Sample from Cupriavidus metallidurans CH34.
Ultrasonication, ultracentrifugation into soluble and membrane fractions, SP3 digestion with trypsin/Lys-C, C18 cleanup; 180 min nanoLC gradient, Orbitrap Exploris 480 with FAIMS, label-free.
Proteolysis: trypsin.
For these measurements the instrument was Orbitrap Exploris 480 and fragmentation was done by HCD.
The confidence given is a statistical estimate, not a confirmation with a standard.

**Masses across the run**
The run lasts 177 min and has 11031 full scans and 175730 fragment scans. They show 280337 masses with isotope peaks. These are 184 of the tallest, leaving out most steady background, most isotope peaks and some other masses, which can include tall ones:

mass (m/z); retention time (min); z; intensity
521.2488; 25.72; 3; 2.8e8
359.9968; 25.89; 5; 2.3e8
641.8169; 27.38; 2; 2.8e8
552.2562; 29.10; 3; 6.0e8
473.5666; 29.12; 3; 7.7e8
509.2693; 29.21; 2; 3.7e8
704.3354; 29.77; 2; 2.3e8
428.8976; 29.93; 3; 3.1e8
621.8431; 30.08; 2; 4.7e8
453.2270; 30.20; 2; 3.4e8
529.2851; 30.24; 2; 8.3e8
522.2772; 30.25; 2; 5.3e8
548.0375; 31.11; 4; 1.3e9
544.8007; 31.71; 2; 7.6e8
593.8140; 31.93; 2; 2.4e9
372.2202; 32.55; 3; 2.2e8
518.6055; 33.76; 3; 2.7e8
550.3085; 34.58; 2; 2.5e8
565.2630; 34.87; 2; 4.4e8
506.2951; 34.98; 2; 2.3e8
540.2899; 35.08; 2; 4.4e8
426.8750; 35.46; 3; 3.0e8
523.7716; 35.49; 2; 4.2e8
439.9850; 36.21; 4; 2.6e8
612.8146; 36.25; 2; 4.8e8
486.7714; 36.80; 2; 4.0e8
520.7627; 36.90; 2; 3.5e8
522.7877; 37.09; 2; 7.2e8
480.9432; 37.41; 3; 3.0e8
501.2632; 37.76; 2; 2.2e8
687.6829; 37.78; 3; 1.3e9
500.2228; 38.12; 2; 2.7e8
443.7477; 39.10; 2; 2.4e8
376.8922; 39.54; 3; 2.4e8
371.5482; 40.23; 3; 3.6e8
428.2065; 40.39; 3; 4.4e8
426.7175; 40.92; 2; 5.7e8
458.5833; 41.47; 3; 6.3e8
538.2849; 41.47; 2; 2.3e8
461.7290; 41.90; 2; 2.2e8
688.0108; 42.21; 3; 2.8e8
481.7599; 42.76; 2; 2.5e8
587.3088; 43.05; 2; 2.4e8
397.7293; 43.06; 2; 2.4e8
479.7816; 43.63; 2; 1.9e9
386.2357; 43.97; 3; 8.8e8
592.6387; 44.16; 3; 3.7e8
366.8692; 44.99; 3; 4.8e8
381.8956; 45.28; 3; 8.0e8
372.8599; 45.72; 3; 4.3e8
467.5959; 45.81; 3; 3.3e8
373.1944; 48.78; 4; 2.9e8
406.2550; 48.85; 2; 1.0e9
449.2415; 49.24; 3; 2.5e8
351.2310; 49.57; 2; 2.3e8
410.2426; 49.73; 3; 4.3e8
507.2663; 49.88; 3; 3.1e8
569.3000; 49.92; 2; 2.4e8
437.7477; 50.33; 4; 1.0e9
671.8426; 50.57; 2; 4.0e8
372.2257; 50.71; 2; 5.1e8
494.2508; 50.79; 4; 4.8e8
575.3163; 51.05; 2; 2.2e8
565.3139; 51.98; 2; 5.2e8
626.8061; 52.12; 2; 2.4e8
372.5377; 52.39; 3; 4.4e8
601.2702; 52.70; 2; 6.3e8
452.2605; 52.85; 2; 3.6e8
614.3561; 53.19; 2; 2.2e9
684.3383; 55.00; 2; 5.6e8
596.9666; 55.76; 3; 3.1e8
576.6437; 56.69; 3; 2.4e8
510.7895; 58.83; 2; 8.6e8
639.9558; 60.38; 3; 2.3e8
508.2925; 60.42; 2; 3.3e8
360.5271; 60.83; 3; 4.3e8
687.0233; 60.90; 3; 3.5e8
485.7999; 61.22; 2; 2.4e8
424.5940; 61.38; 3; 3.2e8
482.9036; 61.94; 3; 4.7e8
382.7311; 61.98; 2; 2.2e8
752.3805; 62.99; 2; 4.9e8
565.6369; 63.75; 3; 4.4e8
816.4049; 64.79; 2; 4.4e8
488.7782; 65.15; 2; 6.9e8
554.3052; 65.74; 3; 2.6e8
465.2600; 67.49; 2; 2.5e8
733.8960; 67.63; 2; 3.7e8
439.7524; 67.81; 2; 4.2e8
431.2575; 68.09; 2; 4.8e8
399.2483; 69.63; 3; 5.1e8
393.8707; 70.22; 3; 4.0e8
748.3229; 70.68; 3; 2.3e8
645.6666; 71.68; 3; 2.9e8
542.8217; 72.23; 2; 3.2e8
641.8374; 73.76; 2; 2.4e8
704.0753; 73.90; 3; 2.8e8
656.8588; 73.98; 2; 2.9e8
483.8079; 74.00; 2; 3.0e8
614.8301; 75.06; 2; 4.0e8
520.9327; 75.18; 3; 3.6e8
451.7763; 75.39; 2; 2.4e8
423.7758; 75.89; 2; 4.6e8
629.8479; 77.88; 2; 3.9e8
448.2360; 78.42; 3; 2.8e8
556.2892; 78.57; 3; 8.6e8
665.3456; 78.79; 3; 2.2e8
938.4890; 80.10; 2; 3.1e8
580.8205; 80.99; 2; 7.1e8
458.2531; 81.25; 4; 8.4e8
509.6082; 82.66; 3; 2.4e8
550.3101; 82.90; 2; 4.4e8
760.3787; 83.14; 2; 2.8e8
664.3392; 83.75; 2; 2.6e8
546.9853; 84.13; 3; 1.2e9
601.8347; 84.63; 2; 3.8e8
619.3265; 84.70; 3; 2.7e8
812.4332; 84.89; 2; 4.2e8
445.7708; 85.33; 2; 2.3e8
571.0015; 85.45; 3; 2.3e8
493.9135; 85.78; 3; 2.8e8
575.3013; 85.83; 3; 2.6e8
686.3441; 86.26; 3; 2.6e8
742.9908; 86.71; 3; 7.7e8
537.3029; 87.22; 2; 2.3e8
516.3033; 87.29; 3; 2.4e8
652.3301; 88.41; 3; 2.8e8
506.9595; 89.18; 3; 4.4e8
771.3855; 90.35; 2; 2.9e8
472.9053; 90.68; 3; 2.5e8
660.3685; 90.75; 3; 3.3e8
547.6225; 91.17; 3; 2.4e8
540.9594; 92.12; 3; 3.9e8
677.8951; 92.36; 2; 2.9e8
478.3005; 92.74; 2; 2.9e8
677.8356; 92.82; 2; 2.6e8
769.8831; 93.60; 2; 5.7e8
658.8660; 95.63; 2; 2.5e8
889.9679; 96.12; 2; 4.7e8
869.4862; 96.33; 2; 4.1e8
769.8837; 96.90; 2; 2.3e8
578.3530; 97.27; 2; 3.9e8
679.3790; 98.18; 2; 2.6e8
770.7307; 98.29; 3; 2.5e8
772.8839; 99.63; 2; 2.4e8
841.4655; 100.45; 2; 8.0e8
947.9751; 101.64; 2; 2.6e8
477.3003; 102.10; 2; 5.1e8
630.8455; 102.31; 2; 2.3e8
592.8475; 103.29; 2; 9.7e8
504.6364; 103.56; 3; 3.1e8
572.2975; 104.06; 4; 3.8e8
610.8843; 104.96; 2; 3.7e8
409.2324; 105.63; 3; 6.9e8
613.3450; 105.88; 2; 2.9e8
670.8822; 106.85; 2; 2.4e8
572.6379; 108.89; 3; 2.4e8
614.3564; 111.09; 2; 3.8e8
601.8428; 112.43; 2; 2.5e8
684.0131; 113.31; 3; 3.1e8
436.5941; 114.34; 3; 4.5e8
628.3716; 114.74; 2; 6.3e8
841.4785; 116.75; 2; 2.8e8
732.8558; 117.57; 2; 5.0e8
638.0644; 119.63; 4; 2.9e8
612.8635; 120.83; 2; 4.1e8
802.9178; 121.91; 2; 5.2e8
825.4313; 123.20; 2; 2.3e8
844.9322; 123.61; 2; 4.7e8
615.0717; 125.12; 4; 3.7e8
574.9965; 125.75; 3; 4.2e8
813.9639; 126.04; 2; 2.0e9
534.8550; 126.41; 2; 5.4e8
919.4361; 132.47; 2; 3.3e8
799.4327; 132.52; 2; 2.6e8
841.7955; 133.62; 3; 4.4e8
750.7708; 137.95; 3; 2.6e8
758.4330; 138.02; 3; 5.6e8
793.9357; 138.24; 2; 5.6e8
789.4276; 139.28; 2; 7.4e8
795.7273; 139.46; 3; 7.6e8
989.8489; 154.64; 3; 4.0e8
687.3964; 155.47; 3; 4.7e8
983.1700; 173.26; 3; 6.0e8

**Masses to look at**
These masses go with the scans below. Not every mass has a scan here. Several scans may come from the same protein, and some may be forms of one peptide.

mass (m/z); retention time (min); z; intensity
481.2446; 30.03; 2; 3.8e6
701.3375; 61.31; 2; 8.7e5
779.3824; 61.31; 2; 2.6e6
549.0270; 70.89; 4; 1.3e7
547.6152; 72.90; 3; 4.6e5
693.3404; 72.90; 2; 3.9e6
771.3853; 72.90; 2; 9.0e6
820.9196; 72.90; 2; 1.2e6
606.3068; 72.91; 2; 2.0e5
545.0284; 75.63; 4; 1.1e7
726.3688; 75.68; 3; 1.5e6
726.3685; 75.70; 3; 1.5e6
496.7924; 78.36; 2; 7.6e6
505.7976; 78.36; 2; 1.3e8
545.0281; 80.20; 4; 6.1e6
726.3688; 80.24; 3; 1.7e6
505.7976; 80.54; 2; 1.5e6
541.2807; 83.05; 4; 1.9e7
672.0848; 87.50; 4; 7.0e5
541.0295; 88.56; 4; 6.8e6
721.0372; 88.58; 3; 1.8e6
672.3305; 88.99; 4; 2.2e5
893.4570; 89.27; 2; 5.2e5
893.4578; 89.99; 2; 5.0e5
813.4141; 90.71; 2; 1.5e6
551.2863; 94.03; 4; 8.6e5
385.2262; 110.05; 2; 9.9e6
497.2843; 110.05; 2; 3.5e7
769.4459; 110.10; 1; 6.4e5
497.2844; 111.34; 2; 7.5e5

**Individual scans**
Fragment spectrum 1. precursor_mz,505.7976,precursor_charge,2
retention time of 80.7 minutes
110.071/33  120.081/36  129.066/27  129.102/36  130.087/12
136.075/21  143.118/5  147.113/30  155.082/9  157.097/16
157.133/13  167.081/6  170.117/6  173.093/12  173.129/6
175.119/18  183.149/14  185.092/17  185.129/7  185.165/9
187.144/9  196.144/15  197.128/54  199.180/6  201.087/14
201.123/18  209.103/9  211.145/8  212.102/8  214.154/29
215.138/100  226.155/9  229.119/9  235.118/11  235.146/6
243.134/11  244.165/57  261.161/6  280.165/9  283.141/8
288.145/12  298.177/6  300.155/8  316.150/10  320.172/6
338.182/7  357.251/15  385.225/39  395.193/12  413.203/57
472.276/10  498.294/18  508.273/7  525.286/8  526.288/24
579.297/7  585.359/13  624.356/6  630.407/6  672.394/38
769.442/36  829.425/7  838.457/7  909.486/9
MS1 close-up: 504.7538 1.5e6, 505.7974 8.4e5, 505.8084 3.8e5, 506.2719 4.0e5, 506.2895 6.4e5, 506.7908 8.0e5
First choice: QIPSLDLPK
Confidence: 99%
From: Copper chaperone PCu(A)C (Rmet_0137, Q1LS53)
Peak labels: y1-H2O = 129.102, y1-NH3 = 130.087, y1 = 147.113, a2 = 214.154, y2-H2O = 226.155, y2 = 244.165, internal IPS-H2O = 280.165, internal IPS = 298.177, internal SLD = 316.150, y3 = 357.251, y7(2+) = 385.225, internal PSLD = 413.203, y4 = 472.276, internal PSLDL = 526.288, y5 = 585.359, y6 = 672.394, y7 = 769.442

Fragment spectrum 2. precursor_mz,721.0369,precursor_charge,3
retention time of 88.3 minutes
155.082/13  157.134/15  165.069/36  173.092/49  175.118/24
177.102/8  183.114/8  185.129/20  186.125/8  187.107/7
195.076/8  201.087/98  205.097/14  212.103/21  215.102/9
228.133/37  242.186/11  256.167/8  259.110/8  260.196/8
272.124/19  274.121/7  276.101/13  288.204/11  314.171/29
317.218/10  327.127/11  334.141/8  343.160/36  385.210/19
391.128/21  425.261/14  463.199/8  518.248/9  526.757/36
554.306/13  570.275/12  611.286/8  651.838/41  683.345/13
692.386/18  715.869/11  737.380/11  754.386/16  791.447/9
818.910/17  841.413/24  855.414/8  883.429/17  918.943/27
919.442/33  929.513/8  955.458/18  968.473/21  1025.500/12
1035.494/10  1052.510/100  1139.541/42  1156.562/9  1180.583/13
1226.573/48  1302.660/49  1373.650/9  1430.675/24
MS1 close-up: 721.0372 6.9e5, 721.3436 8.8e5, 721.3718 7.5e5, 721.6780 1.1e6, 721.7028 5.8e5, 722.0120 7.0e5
First choice: M[Oxidation]QDVQLKPGGYHVMLMGLK
Confidence: 90%
From: Copper chaperone PCu(A)C (Rmet_0137, Q1LS53)
Peak labels: b2-CH4SO = 212.103, y2-H2O = 242.186, y2 = 260.196, b2 = 276.101, y3 = 317.218, b3-CH4SO = 327.127, internal QDV = 343.160, b3 = 391.128, b10-H2O(2+) = 526.757, y12(2+) = 651.838, y6 = 692.386, y7 = 791.447, b7-H2O = 841.413, b10-H2O = 1052.510, y12 = 1302.660
Probably co-isolated: AEIAAEFGFSSPNSAEEHLR, 3+, precursor 721.34. Ions: y1 = 175.118, b2 = 201.087, y2 = 288.204, b3 = 314.171, b4 = 385.210, y3 = 425.261, y4 = 554.306, y5 = 683.345, y6 = 754.386, y8 = 955.458, y10 = 1139.541, y11 = 1226.573, y12 = 1373.650

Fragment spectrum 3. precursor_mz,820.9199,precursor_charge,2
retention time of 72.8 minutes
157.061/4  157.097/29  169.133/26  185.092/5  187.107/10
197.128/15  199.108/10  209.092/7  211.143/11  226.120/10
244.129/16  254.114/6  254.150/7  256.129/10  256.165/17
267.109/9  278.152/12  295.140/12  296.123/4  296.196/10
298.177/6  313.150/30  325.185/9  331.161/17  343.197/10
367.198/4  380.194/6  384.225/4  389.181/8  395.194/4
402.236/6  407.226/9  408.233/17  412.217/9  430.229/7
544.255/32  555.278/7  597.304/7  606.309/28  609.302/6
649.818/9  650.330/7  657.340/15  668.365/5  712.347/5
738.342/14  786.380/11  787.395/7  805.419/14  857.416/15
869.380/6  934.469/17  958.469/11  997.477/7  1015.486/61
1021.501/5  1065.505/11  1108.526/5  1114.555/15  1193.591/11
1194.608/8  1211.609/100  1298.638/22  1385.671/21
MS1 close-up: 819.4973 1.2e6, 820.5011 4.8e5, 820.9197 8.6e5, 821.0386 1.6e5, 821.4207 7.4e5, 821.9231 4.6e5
First choice: VGVSSPVGTAELHEMK
Confidence: 99%
From: Copper chaperone PCu(A)C (Rmet_0137, Q1LS53)
Peak labels: b2 = 157.097, internal PV-CO = 169.133, internal SP = 185.092, internal VS = 187.107, internal PV = 197.128, internal GVS-H2O = 226.120, internal GVS = 244.129, internal PVG = 254.150, b3 = 256.165, internal HE = 267.109, y2 = 278.152, b4-H2O = 325.185, internal GVSS = 331.161, b4 = 343.197, internal ELH = 380.194, y3-H2O = 389.181, a5 = 402.236, b5-H2O = 412.217, b5 = 430.229, y4 = 544.255, internal PVGTAE = 555.278, y11-H2O(2+) = 597.304, y11(2+) = 606.309, y12(2+) = 649.818, y5 = 657.340, y6 = 786.380, y7 = 857.416, y8 = 958.469, y9-H2O = 997.477, y9 = 1015.486, y10 = 1114.555, y11-H2O = 1193.591, y11 = 1211.609, y12 = 1298.638, y13 = 1385.671

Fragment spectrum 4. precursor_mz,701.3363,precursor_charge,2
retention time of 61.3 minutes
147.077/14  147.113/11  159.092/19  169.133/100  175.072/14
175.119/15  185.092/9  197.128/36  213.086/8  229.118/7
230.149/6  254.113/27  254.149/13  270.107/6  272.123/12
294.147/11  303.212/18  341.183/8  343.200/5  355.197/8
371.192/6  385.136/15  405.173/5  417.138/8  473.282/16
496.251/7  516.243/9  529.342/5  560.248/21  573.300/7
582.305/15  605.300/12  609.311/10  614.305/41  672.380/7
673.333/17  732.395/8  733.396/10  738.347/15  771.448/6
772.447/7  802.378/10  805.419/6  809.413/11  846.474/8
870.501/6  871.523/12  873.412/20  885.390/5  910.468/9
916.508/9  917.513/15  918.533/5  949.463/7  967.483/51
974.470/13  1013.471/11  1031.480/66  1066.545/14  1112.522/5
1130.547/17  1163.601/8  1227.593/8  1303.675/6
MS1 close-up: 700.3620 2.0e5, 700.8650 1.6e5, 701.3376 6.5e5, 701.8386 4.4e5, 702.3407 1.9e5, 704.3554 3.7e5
First choice: SSPVGTAELHEM[Oxidation]K
Confidence: 99%
From: Copper chaperone PCu(A)C (Rmet_0137, Q1LS53)
Peak labels: a2 = 147.077, y1 = 147.113, b2 = 175.072, y2-CH4SO = 230.149, b3-H2O = 254.113, internal PVG = 254.149, b3 = 272.123, y2 = 294.147, internal SPVG = 341.183, a4 = 343.200, internal PVGT = 355.197, b4 = 371.192, y4-CH4SO = 496.251, y9(2+) = 516.243, y4 = 560.248, y11-CH4SO(2+) = 582.305, y11-H2O(2+) = 605.300, y11(2+) = 614.305, y5 = 673.333, y6 = 802.378, y7-CH4SO = 809.413, y7 = 873.412, y9-CH4SO = 967.483, y8 = 974.470, y9-H2O = 1013.471, y9 = 1031.480, y10-CH4SO = 1066.545, y10 = 1130.547, y11-CH4SO = 1163.601, y11 = 1227.593

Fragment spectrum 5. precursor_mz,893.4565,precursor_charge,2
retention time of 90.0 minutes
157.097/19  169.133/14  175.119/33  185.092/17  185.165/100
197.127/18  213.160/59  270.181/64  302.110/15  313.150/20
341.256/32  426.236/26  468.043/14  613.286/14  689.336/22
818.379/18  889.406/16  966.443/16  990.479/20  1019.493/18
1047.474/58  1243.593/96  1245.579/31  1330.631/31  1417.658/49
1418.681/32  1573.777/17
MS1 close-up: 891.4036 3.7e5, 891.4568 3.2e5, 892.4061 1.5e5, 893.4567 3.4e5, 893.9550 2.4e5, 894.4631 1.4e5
First choice: LVGVSSPVGTAELH[Oxidation]EM[Oxidation]K
Confidence: 70%
Alternative assignments: something else (30%)
From: Copper chaperone PCu(A)C (Rmet_0137, Q1LS53), if the peptide is right
Peak labels: internal VG = 157.097, internal PV-CO = 169.133, internal SP = 185.092, a2 = 185.165, internal PV = 197.127, b2 = 213.160, b3 = 270.181, internal PVGTA = 426.236, y5 = 689.336, y6 = 818.379, y7 = 889.406, y9 = 1047.474, y11 = 1243.593, y12 = 1330.631, y13 = 1417.658

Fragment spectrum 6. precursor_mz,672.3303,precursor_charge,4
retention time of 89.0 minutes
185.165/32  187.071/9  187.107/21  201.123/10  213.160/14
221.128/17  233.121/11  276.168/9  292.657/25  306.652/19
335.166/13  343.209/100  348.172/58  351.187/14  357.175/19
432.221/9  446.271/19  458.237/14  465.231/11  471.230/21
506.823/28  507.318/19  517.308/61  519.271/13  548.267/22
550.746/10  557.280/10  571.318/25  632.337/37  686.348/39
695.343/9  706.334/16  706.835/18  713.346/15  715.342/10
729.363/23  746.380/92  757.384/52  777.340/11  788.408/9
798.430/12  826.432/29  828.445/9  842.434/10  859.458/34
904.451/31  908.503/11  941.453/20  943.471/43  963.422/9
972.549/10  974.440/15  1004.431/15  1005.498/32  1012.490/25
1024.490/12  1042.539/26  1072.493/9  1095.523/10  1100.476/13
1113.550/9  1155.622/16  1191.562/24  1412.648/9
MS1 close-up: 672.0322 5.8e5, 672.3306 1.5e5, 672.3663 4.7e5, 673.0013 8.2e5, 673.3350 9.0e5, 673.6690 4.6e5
First choice: unidentified

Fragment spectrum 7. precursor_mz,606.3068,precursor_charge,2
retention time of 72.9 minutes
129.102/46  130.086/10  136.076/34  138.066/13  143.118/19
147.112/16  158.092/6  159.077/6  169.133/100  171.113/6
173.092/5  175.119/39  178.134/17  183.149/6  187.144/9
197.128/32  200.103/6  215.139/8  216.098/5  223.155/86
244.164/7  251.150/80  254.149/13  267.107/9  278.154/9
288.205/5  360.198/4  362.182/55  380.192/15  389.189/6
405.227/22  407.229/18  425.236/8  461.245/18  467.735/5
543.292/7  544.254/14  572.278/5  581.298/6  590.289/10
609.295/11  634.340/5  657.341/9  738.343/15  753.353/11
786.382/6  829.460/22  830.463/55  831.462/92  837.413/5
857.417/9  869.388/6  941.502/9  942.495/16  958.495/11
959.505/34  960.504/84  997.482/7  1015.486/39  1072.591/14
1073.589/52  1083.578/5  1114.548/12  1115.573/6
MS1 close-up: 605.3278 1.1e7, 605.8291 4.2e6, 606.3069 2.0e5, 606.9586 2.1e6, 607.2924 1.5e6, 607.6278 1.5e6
Compared with scan 3, this peptide measures about 429.23 Da lighter. Recurring here: that scan's y2, y4, y5, y6, y7, y9 and y10.
First choice: PVGTAELHEMK
Confidence: 99%
From: Copper chaperone PCu(A)C (Rmet_0137, Q1LS53)
Peak labels: y1-H2O = 129.102, y1-NH3 = 130.086, y1 = 147.112, a2 = 169.133, b2 = 197.128, b3 = 254.149, y2 = 278.154, internal ELH-H2O = 362.182, internal ELH = 380.192, y3-H2O = 389.189, b9(2+) = 467.735, y4 = 544.254, y5 = 657.341, y6 = 786.382, y7 = 857.417, y9-H2O = 997.482, y9 = 1015.486, y10 = 1114.548

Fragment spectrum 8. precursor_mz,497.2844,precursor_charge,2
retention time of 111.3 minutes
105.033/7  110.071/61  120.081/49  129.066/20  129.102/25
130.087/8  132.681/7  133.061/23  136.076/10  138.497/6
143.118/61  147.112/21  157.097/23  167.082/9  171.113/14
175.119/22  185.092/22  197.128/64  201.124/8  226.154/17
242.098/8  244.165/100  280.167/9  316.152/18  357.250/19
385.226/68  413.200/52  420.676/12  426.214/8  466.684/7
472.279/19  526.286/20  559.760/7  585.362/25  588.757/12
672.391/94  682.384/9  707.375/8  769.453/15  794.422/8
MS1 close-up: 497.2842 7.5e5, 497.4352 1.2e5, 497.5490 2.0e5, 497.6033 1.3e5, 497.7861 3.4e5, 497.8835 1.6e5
Relative to scan 1, this peptide measures about 17.03 Da lighter. The peaks in common include scan 1's y1, y2, y3, y4, y5, y6, y7 and y7(2+).
First choice: [Gln->pyro-Glu]-QIPSLDLPK
Confidence: 99%
From: Copper chaperone PCu(A)C (Rmet_0137, Q1LS53)
Peak labels: y1-H2O = 129.102, y1-NH3 = 130.087, y1 = 147.112, internal PS-CO = 157.097, internal PS-H2O = 167.082, internal PS = 185.092, a2 = 197.128, internal SL = 201.124, y2-H2O = 226.154, y2 = 244.165, internal SLD = 316.152, y3 = 357.250, y7(2+) = 385.226, internal PSLD = 413.200, y4 = 472.279, internal PSLDL = 526.286, y5 = 585.362, y6 = 672.391, y7 = 769.453

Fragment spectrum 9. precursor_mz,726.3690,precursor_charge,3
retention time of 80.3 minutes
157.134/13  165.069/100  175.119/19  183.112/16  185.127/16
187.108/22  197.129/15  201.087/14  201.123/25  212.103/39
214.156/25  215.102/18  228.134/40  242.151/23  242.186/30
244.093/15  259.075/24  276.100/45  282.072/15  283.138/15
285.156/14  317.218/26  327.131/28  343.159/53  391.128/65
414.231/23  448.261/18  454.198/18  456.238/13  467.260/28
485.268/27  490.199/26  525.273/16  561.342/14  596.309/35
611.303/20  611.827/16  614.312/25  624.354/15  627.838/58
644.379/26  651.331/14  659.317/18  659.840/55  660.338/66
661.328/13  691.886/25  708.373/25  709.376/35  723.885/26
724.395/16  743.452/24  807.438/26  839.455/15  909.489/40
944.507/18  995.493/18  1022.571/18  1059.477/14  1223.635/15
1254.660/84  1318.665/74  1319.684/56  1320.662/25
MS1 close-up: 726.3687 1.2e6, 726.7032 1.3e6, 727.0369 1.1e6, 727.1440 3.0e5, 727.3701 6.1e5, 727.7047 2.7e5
Compared with scan 2, the neutral mass is about 16.00 Da heavier. Recurring here: that scan's b2, b3 and y3. Moved by the same mass, divided by the ion's charge: scan 2's y6 to 708.373, y7 to 807.438, y12 to 1318.665, y12(2+) to 659.840.
First choice: M[Oxidation]QDVQLKPGGYHVM[Oxidation]LMGLK
Confidence: 99%
From: Copper chaperone PCu(A)C (Rmet_0137, Q1LS53)
Peak labels: b2-CH4SO = 212.103, y2-H2O = 242.186, b2-NH3 = 259.075, b2 = 276.100, y3 = 317.218, b3-CH4SO = 327.131, internal QDV = 343.159, b3 = 391.128, y4 = 448.261, b4 = 490.199, y5 = 561.342, y11(2+) = 611.303, y12-CH4SO(2+) = 627.838, y6-CH4SO = 644.379, y12-NH3(2+) = 651.331, y12(2+) = 659.840, y12(2+)+i = 660.338, y13-CH4SO(2+) = 691.886, y6 = 708.373, y13(2+) = 723.885, y7-CH4SO = 743.452, y7 = 807.438, y8 = 944.507, b9-H2O = 995.493, y12-CH4SO = 1254.660, y12 = 1318.665

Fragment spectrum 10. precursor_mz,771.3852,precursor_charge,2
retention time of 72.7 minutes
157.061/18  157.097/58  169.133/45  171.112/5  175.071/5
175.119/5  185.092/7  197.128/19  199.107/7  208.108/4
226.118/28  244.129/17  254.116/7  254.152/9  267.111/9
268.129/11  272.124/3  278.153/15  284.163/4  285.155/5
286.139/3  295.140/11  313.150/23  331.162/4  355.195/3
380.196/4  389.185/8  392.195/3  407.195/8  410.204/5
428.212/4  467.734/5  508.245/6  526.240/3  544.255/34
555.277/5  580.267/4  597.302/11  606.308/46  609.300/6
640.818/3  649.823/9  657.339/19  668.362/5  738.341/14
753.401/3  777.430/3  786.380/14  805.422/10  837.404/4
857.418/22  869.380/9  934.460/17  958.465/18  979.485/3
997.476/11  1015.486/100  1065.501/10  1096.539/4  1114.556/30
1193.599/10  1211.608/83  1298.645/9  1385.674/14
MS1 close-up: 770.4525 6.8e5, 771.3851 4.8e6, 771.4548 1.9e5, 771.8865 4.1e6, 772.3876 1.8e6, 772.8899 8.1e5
Compared with scan 3, this peptide measures about 99.07 Da lighter. The two peak together, so the shorter may have broken off the longer in the ion source. The peaks in common include scan 3's y8, y9, y10, y11, y11(2+), y12, y12(2+) and y13. Shifted by that mass: scan 3's b3 to 157.097 (b2 here), b4 to 244.129 (b3 here), b5 to 331.162 (b4 here).
First choice: GVSSPVGTAELHEMK
Confidence: 99%
From: Copper chaperone PCu(A)C (Rmet_0137, Q1LS53)
Peak labels: internal SS-H2O = 157.061, b2 = 157.097, internal PV-CO = 169.133, internal SS = 175.071, internal SP = 185.092, internal PV = 197.128, b3-H2O = 226.118, b3 = 244.129, internal SSP-H2O = 254.116, internal PVG = 254.152, internal HE = 267.111, internal SSP = 272.124, y2 = 278.153, b4-H2O = 313.150, b4 = 331.162, internal PVGT = 355.195, internal ELH = 380.196, y3-H2O = 389.185, y3 = 407.195, b5-H2O = 410.204, b5 = 428.212, y9(2+) = 508.245, y4-H2O = 526.240, y4 = 544.255, internal PVGTAE = 555.277, y11-H2O(2+) = 597.302, y11(2+) = 606.308, y12-H2O(2+) = 640.818, y12(2+) = 649.823, y5 = 657.339, y6 = 786.380, y7 = 857.418, y8 = 958.465, y9-H2O = 997.476, y9 = 1015.486, y10-H2O = 1096.539, y10 = 1114.556, y11-H2O = 1193.599, y11 = 1211.608, y12 = 1298.645, y13 = 1385.674

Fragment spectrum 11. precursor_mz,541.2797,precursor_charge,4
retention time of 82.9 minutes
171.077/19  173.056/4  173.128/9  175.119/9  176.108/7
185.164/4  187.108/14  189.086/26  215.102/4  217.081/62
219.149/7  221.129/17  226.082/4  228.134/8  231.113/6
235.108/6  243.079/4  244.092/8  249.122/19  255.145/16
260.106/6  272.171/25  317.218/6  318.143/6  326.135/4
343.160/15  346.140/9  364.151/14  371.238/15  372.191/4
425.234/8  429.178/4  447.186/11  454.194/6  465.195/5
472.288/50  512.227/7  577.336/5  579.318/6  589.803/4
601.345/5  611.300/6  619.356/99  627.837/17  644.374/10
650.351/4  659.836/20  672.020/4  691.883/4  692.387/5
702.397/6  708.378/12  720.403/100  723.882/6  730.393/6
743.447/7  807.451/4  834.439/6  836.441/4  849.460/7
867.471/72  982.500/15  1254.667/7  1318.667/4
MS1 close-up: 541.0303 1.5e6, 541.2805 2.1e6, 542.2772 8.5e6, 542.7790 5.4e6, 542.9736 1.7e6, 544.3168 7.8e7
First choice: MQDVQLKPGGYHVMLM[Oxidation]GLK via the M+1 peak
Confidence: 85%
Alternative assignments: something else (15%)
From: Copper chaperone PCu(A)C (Rmet_0137, Q1LS53)
Peak labels: b2-NH3 = 243.079, b2 = 260.106, y3 = 317.218, y5 = 577.336, y12-CH4SO(2+) = 627.837, y12(2+) = 659.836, y13-CH4SO(2+) = 691.883, y13-CH4SO(2+)+i = 692.387, y6 = 708.378, y13(2+) = 723.882, y7-CH4SO = 743.447, y7 = 807.451, y12-CH4SO = 1254.667, y12 = 1318.667

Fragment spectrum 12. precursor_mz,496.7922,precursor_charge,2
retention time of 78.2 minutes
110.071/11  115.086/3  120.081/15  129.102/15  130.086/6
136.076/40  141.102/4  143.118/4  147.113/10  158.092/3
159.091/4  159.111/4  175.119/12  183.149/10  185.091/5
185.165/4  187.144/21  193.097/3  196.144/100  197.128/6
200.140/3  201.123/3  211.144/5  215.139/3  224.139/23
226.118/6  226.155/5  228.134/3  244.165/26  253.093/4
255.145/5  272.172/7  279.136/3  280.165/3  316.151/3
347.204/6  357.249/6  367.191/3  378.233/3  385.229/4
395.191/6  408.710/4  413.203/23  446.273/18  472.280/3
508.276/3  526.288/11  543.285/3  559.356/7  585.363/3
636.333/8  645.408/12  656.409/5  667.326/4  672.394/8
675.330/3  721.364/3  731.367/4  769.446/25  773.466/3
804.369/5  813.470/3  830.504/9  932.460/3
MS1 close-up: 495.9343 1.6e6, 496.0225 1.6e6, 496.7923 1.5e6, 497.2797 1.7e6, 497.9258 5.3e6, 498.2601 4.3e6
First choice: unassigned

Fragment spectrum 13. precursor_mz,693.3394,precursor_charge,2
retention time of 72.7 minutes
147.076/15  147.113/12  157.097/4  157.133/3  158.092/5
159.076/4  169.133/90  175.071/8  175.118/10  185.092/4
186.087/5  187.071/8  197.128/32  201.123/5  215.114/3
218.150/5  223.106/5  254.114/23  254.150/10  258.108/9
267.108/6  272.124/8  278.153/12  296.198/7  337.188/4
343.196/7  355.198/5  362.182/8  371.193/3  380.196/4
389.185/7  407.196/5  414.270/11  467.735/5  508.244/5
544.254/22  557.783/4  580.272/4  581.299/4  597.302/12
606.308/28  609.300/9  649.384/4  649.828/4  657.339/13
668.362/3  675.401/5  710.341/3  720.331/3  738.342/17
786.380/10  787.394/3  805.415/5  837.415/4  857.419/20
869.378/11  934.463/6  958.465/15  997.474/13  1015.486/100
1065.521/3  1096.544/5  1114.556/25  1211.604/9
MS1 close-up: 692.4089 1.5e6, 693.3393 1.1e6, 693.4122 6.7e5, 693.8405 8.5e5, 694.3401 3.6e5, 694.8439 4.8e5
Against scan 4, the neutral mass is about 15.99 Da lighter. Shared peaks include scan 4's b2, b3, b4 and y1. Moved by the same mass: that scan's y2 to 278.153, y4 to 544.254, y5 to 657.339, y6 to 786.380, y7 to 857.419.
First choice: SSPVGTAELHEMK
Confidence: 99%
From: Copper chaperone PCu(A)C (Rmet_0137, Q1LS53)
Peak labels: a2 = 147.076, y1 = 147.113, internal VG = 157.097, internal GT = 159.076, internal PV-CO = 169.133, b2 = 175.071, internal SP = 185.092, internal PV = 197.128, b3-H2O = 254.114, internal PVG = 254.150, internal HE = 267.108, b3 = 272.124, y2 = 278.153, a4 = 343.196, internal PVGT = 355.198, b4 = 371.193, y3-H2O = 389.185, y3 = 407.196, y9(2+) = 508.244, y4 = 544.254, y10(2+) = 557.783, y11-H2O(2+) = 597.302, y11(2+) = 606.308, y12(2+) = 649.828, y5 = 657.339, y6 = 786.380, y7 = 857.419, y8 = 958.465, y9-H2O = 997.474, y9 = 1015.486, y10-H2O = 1096.544, y10 = 1114.556, y11 = 1211.604

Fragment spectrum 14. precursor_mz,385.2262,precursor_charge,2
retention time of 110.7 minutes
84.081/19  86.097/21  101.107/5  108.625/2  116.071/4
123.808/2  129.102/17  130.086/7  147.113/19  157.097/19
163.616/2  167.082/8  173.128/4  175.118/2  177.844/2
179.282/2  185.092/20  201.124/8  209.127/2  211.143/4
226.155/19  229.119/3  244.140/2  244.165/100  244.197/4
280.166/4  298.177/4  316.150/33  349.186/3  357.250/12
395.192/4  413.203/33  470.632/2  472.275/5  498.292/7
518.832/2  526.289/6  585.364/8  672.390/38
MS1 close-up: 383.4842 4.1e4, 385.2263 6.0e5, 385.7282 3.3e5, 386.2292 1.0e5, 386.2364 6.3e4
Compared with scan 1, the neutral mass is about 241.14 Da lighter. Recurring here: scan 1's y1, y2, y3, y4, y5 and y6.
First choice: PSLDLPK
Confidence: 99%
From: Copper chaperone PCu(A)C (Rmet_0137, Q1LS53)
Peak labels: Imm-K-NH3 = 84.081, Imm-L/I = 86.097, Imm-K = 101.107, y1-H2O = 129.102, y1-NH3 = 130.086, y1 = 147.113, a2 = 157.097, b2-H2O = 167.082, internal SL-CO = 173.128, b2 = 185.092, internal SL = 201.124, internal LP = 211.143, y2-H2O = 226.155, internal LD = 229.119, y2 = 244.165, b3-H2O = 280.166, b3 = 298.177, internal SLD = 316.150, y3 = 357.250, b4-H2O = 395.192, b4 = 413.203, y4 = 472.275, a5 = 498.292, b5 = 526.289, y5 = 585.364, y6 = 672.390

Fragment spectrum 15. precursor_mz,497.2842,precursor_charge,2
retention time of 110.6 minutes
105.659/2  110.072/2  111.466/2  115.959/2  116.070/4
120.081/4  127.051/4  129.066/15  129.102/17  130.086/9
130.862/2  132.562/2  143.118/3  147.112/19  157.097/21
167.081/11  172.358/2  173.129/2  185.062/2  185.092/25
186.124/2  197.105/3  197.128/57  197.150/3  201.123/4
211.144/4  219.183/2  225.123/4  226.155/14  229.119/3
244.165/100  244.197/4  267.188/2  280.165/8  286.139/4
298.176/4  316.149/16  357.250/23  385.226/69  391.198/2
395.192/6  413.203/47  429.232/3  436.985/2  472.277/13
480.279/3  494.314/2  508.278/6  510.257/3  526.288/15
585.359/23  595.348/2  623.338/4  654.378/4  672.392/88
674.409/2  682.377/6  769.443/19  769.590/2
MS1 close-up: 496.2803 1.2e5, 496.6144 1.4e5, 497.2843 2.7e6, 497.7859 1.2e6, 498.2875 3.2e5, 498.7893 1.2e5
Same precursor as scan 8. Recurring here: scan 8's y1, y2, y3, y4, y5, y6, y7 and y7(2+).
First choice: [Gln->pyro-Glu]-QIPSLDLPK
Confidence: 99%
From: Copper chaperone PCu(A)C (Rmet_0137, Q1LS53)
Peak labels: y1-H2O = 129.102, y1-NH3 = 130.086, y1 = 147.112, internal PS-CO = 157.097, internal PS-H2O = 167.081, internal SL-CO = 173.129, internal PS = 185.092, a2 = 197.128, internal SL = 201.123, internal IP = 211.144, b2 = 225.123, y2-H2O = 226.155, internal LD = 229.119, y2 = 244.165, internal IPS-H2O = 280.165, internal IPS = 298.176, internal SLD = 316.149, y3 = 357.250, y7(2+) = 385.226, b4-H2O = 391.198, internal PSLD = 413.203, internal SLDL = 429.232, y4 = 472.277, internal PSLDL = 526.288, y5 = 585.359, internal PSLDLP = 623.338, y6-H2O = 654.378, y6 = 672.392, y7 = 769.443

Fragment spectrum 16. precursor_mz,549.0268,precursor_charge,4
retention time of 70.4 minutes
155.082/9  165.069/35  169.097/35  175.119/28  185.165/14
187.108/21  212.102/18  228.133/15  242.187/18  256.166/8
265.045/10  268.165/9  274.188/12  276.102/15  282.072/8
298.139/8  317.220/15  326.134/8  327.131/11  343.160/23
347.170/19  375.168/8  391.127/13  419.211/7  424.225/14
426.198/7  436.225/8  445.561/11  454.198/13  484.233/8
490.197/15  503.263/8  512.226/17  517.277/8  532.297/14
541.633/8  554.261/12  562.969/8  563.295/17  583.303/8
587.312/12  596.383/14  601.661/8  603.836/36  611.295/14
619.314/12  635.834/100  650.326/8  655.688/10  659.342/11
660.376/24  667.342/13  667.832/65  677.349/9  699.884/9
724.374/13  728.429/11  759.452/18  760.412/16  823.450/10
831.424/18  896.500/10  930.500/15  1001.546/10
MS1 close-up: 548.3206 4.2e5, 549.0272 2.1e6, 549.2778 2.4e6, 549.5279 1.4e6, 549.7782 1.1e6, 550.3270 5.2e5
First choice: M[Oxidation]QDVQLKPGGYHVM[Dioxidation]LMGLK
Confidence: 25%
Alternative assignments: M[Oxidation]QDVQLKPGGYHVMLM[Dioxidation]GLK (15%); something else (60%)
Localization is not certain.
From: Copper chaperone PCu(A)C (Rmet_0137, Q1LS53), if the peptide is right
Peak labels for the first candidate: b2-CH4SO = 212.102, y2-H2O = 242.187, b2 = 276.102, y3 = 317.220, b3-CH4SO = 327.131, b3 = 391.127, b4-CH4SO = 426.198, y12(3+) = 445.561, b4 = 490.197, b5-CH4SO = 554.261, y16(3+) = 601.661, y11(2+) = 619.314, b6-CH4SO = 667.342, y12(2+) = 667.832, y6 = 724.374, y7 = 823.450

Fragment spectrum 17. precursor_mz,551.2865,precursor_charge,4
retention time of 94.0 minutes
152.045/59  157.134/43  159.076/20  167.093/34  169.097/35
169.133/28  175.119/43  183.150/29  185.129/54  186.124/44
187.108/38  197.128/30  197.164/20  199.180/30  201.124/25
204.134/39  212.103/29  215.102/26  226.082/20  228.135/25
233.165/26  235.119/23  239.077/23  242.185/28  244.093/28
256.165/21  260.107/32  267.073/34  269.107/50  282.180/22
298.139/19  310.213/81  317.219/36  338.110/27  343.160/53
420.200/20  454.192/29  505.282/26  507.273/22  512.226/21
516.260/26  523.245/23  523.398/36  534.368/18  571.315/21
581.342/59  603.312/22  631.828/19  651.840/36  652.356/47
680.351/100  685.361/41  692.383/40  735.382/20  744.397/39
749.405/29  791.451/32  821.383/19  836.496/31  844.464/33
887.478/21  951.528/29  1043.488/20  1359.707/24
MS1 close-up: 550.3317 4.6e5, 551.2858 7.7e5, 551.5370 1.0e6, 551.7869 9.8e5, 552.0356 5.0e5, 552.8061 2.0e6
First choice: MQDVQLKPGGYHVMLMGLK[Carbamidomethyl]
Confidence: 55%
Alternative assignments: MQDVQLKPGGYH[Carbamidomethyl]VMLMGLK (10%); something else (35%)
Localization is not certain.
From: Copper chaperone PCu(A)C (Rmet_0137, Q1LS53), if the peptide is right
Peak labels for the first candidate: y1-H2O = 186.124, y1-NH3 = 187.108, y1 = 204.134, b2 = 260.107, y2 = 317.219, y4 = 505.282, y10(2+) = 603.312, y11(2+) = 631.828, y12(2+) = 680.351, y13(2+) = 744.397, y6 = 749.405, y12 = 1359.707

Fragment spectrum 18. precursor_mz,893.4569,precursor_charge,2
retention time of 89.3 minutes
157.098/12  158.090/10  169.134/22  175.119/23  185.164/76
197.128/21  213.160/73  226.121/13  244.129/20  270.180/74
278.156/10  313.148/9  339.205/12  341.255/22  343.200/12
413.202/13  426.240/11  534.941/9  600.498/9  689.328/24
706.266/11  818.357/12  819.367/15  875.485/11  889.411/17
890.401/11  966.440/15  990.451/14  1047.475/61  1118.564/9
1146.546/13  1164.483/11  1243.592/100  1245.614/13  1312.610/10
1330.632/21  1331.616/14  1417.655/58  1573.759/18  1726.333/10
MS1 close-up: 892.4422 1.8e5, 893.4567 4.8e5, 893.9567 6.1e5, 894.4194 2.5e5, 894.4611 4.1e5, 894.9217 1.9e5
First choice: LVGVSSPVGTAELH[Oxidation]EM[Oxidation]K
Confidence: 50%
Alternative assignments: something else (50%)
From: Copper chaperone PCu(A)C (Rmet_0137, Q1LS53), if the peptide is right
Peak labels: internal VG = 157.098, internal PV-CO = 169.134, a2 = 185.164, internal PV = 197.128, b2 = 213.160, internal GVS = 244.129, b3 = 270.180, y5 = 689.328, y6 = 818.357, y7 = 889.411, y8 = 990.451, y9 = 1047.475, y10 = 1146.546, y11 = 1243.592, y12-H2O = 1312.610, y12 = 1330.632, y13 = 1417.655, y15 = 1573.759

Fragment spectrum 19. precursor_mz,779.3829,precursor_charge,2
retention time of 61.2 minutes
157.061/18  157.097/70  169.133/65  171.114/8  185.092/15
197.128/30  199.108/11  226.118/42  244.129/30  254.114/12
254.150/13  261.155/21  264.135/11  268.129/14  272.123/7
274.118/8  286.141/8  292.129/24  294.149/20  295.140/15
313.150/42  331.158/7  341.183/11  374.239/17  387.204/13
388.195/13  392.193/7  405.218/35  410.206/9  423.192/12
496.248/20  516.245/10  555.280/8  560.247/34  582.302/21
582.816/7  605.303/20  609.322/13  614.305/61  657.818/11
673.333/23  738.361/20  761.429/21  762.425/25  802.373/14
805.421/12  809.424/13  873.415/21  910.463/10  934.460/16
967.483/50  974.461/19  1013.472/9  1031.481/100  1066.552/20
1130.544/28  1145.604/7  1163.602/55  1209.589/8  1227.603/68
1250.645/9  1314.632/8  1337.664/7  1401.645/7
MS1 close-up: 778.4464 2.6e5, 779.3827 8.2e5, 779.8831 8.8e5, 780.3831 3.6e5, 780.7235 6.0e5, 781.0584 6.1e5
Compared with scan 10, the neutral mass is about 16.00 Da heavier. The peaks in common include that scan's b2, b3 and b4. Shifted by that mass: scan 10's y2 to 294.149, y3 to 423.192, y4 to 560.247, y5 to 673.333, y6 to 802.373.
First choice: GVSSPVGTAELHEM[Oxidation]K
Confidence: 99%
From: Copper chaperone PCu(A)C (Rmet_0137, Q1LS53)
Peak labels: b2 = 157.097, internal PV-CO = 169.133, internal SP = 185.092, internal PV = 197.128, b3-H2O = 226.118, b3 = 244.129, internal SSP-H2O = 254.114, internal PVG = 254.150, internal SSP = 272.123, y2 = 294.149, b4-H2O = 313.150, b4 = 331.158, internal SPVG = 341.183, b5-H2O = 410.206, y3 = 423.192, y4-CH4SO = 496.248, y9(2+) = 516.245, internal PVGTAE = 555.280, y4 = 560.247, y11-CH4SO(2+) = 582.302, y11-H2O(2+) = 605.303, y11(2+) = 614.305, y12(2+) = 657.818, y5 = 673.333, y6 = 802.373, y7 = 873.415, y8-CH4SO = 910.463, y9-CH4SO = 967.483, y8 = 974.461, y9-H2O = 1013.472, y9 = 1031.481, y10-CH4SO = 1066.552, y10 = 1130.544, y11-CH4SO = 1163.602, y11-H2O = 1209.589, y11 = 1227.603, y12 = 1314.632, y13-CH4SO = 1337.664, y13 = 1401.645

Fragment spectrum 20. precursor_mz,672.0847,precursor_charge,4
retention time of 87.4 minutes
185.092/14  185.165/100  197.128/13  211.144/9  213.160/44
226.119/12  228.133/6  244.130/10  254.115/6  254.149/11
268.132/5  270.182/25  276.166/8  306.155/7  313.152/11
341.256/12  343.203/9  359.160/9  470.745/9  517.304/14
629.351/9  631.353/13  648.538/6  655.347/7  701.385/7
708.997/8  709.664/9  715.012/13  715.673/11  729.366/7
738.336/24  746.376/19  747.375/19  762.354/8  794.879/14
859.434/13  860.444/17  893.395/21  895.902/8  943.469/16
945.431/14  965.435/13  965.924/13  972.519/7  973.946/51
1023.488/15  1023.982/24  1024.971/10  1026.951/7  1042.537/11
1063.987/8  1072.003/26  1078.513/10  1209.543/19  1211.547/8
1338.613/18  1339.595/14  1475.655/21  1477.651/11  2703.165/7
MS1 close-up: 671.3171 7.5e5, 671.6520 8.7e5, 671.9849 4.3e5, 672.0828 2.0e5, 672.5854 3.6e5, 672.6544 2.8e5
First choice: LVGVSSPVGTAELHEMK[Carbamidomethyl]MENNVMR
Confidence: 90%
From: Copper chaperone PCu(A)C (Rmet_0137, Q1LS53)
Peak labels: internal SP = 185.092, a2 = 185.165, internal PV = 197.128, b2 = 213.160, internal GVS-H2O = 226.119, internal GVS = 244.130, internal PVG = 254.149, b3 = 270.182, y2 = 306.155, y18(3+) = 715.012, y11(2+) = 738.336, y6 = 762.354, y12(2+) = 794.879, y7 = 893.395, y15(2+) = 945.431, y16-NH3(2+) = 965.435, y16(2+) = 973.946, y17(2+) = 1023.488, y17(2+)+i = 1023.982, y18(2+) = 1072.003, y8 = 1078.513, y9 = 1209.543, y10 = 1338.613, y11 = 1475.655

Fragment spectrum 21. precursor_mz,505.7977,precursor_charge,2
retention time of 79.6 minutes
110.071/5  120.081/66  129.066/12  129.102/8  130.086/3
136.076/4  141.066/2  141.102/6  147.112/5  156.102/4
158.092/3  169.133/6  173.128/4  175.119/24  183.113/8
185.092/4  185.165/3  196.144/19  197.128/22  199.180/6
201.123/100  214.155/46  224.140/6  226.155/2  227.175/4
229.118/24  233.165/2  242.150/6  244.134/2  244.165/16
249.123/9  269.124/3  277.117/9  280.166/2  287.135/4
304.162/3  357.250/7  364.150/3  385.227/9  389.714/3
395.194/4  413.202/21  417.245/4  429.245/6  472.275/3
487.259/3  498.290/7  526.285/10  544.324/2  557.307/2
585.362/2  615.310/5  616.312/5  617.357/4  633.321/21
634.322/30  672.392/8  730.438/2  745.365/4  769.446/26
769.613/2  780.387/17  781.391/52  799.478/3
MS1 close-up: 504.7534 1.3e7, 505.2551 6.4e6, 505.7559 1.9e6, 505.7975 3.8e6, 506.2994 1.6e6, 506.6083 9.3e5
The same precursor as scan 1. The peaks in common include that scan's y1, y2, y3, y4, y5, y6, y7 and y7(2+).
First choice: QIPSLDLPK
Confidence: 99%
From: Copper chaperone PCu(A)C (Rmet_0137, Q1LS53)
Peak labels: y1-H2O = 129.102, y1-NH3 = 130.086, y1 = 147.112, a2 = 214.155, b2-H2O = 224.140, y2-H2O = 226.155, b2 = 242.150, y2 = 244.165, y3 = 357.250, y7(2+) = 385.227, y4 = 472.275, y5 = 585.362, y6 = 672.392, y7 = 769.446

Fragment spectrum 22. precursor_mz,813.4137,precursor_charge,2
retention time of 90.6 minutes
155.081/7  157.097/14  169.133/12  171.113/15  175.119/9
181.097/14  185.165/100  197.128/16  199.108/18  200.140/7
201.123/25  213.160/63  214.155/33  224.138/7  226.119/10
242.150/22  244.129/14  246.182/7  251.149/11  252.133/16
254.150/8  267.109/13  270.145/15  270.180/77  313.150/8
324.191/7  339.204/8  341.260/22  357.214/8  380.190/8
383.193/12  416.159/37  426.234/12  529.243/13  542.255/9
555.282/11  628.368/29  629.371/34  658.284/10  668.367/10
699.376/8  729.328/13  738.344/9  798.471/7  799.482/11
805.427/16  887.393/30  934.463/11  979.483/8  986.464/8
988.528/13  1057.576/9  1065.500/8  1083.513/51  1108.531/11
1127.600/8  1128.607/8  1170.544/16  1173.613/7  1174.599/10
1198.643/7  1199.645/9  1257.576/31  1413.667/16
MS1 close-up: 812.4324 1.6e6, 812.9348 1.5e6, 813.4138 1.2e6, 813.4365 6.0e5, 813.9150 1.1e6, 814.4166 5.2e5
Against scan 20, the neutral mass is about 1059.50 Da lighter. Shared peaks include that scan's b2 and b3. Moved by the same mass, divided by the ion's charge: scan 20's y11 to 416.159 (y3 here), y18(2+) to 542.255 (y10(2+) here).
First choice: LVGVSSPVGTAELHEM
Confidence: 99%
From: Copper chaperone PCu(A)C (Rmet_0137, Q1LS53)
Peak labels: internal VG = 157.097, internal PV-CO = 169.133, a2 = 185.165, internal PV = 197.128, b2 = 213.160, internal GVS-H2O = 226.119, internal GVS = 244.129, internal LH = 251.149, internal PVG = 254.150, internal HE = 267.109, b3 = 270.180, internal ELH = 380.190, y3 = 416.159, internal PVGTA = 426.234, y4 = 529.243, y10(2+) = 542.255, y5 = 658.284, y6 = 729.328, y8 = 887.393, y9 = 986.464, y10-H2O = 1065.500, y10 = 1083.513, y11 = 1170.544, y12 = 1257.576, y14 = 1413.667

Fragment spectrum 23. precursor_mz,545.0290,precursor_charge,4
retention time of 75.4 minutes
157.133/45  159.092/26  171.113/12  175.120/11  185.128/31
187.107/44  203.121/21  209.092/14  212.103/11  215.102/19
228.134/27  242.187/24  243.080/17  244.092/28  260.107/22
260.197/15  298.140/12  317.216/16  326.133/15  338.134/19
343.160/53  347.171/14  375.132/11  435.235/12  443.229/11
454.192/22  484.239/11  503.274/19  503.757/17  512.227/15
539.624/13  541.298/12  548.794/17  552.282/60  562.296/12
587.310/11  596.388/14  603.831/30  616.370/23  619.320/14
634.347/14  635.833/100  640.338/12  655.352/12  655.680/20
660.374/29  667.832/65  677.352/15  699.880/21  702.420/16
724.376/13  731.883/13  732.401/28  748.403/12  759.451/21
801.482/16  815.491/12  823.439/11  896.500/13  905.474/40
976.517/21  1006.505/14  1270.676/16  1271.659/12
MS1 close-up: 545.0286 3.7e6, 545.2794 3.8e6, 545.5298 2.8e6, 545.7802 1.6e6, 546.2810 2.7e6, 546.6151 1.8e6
First choice: MQDVQLKPGGYHVM[Oxidation]LM[Oxidation]GLK
Confidence: 90%
From: Copper chaperone PCu(A)C (Rmet_0137, Q1LS53)
Peak labels: y2-H2O = 242.187, b2-NH3 = 243.080, b2 = 260.107, y2 = 260.197, y3 = 317.216, b3 = 375.132, y9(2+) = 562.296, y12-CH4SO(2+) = 635.833, y6-CH4SO = 660.374, y12(2+) = 667.832, y13-CH4SO(2+) = 699.880, y6 = 724.376, y13(2+) = 731.883, y7 = 823.439, y8-CH4SO = 896.500

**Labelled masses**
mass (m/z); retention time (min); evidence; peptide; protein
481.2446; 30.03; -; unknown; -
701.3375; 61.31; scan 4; SSPVGTAELHEM[Oxidation]K; Copper chaperone PCu(A)C (Q1LS53)
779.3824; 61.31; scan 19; GVSSPVGTAELHEM[Oxidation]K; Copper chaperone PCu(A)C (Q1LS53)
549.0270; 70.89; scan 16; M[Oxidation]QDVQLKPGGYHVM[Dioxidation]LMGLK (only a guess); Copper chaperone PCu(A)C (Q1LS53), if the peptide is right
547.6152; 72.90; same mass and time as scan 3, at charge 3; VGVSSPVGTAELHEMK; Copper chaperone PCu(A)C (Q1LS53)
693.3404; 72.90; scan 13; SSPVGTAELHEMK; Copper chaperone PCu(A)C (Q1LS53)
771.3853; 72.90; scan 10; GVSSPVGTAELHEMK; Copper chaperone PCu(A)C (Q1LS53)
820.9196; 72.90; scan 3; VGVSSPVGTAELHEMK; Copper chaperone PCu(A)C (Q1LS53)
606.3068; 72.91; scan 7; PVGTAELHEMK; Copper chaperone PCu(A)C (Q1LS53)
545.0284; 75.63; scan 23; MQDVQLKPGGYHVM[Oxidation]LM[Oxidation]GLK; Copper chaperone PCu(A)C (Q1LS53)
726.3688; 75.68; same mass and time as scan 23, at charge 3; MQDVQLKPGGYHVM[Oxidation]LM[Oxidation]GLK; Copper chaperone PCu(A)C (Q1LS53)
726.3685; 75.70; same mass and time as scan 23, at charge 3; MQDVQLKPGGYHVM[Oxidation]LM[Oxidation]GLK; Copper chaperone PCu(A)C (Q1LS53)
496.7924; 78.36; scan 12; unknown; -
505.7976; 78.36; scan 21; QIPSLDLPK; Copper chaperone PCu(A)C (Q1LS53)
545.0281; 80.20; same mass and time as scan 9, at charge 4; M[Oxidation]QDVQLKPGGYHVM[Oxidation]LMGLK; Copper chaperone PCu(A)C (Q1LS53)
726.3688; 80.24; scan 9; M[Oxidation]QDVQLKPGGYHVM[Oxidation]LMGLK; Copper chaperone PCu(A)C (Q1LS53)
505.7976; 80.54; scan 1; QIPSLDLPK; Copper chaperone PCu(A)C (Q1LS53)
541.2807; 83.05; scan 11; MQDVQLKPGGYHVMLM[Oxidation]GLK via the M+1 peak; Copper chaperone PCu(A)C (Q1LS53)
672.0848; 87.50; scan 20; LVGVSSPVGTAELHEMK[Carbamidomethyl]MENNVMR; Copper chaperone PCu(A)C (Q1LS53)
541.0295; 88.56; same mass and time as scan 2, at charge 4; M[Oxidation]QDVQLKPGGYHVMLMGLK; Copper chaperone PCu(A)C (Q1LS53)
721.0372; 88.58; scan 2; M[Oxidation]QDVQLKPGGYHVMLMGLK; Copper chaperone PCu(A)C (Q1LS53)
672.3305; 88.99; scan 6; unknown; -
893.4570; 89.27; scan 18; LVGVSSPVGTAELH[Oxidation]EM[Oxidation]K (only a guess); Copper chaperone PCu(A)C (Q1LS53), if the peptide is right
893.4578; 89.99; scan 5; LVGVSSPVGTAELH[Oxidation]EM[Oxidation]K (uncertain); Copper chaperone PCu(A)C (Q1LS53), if the peptide is right
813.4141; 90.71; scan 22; LVGVSSPVGTAELHEM; Copper chaperone PCu(A)C (Q1LS53)
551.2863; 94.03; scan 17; MQDVQLKPGGYHVMLMGLK[Carbamidomethyl] (uncertain); Copper chaperone PCu(A)C (Q1LS53), if the peptide is right
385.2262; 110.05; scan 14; PSLDLPK; Copper chaperone PCu(A)C (Q1LS53)
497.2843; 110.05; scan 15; [Gln->pyro-Glu]-QIPSLDLPK; Copper chaperone PCu(A)C (Q1LS53)
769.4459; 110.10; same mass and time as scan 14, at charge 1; PSLDLPK; Copper chaperone PCu(A)C (Q1LS53)
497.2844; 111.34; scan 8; [Gln->pyro-Glu]-QIPSLDLPK; Copper chaperone PCu(A)C (Q1LS53)

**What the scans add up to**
- Scans 1, 2, 3, 4, 7, 8, 9, 10, 11, 13, 14, 15, 19, 20, 21, 22 and 23: 9 peptides of Copper chaperone PCu(A)C (Rmet_0137, Q1LS53). These scans cover residues 62-85 and 88-115 of its 162 residues. Scans 5, 16, 17 and 18 may belong here too.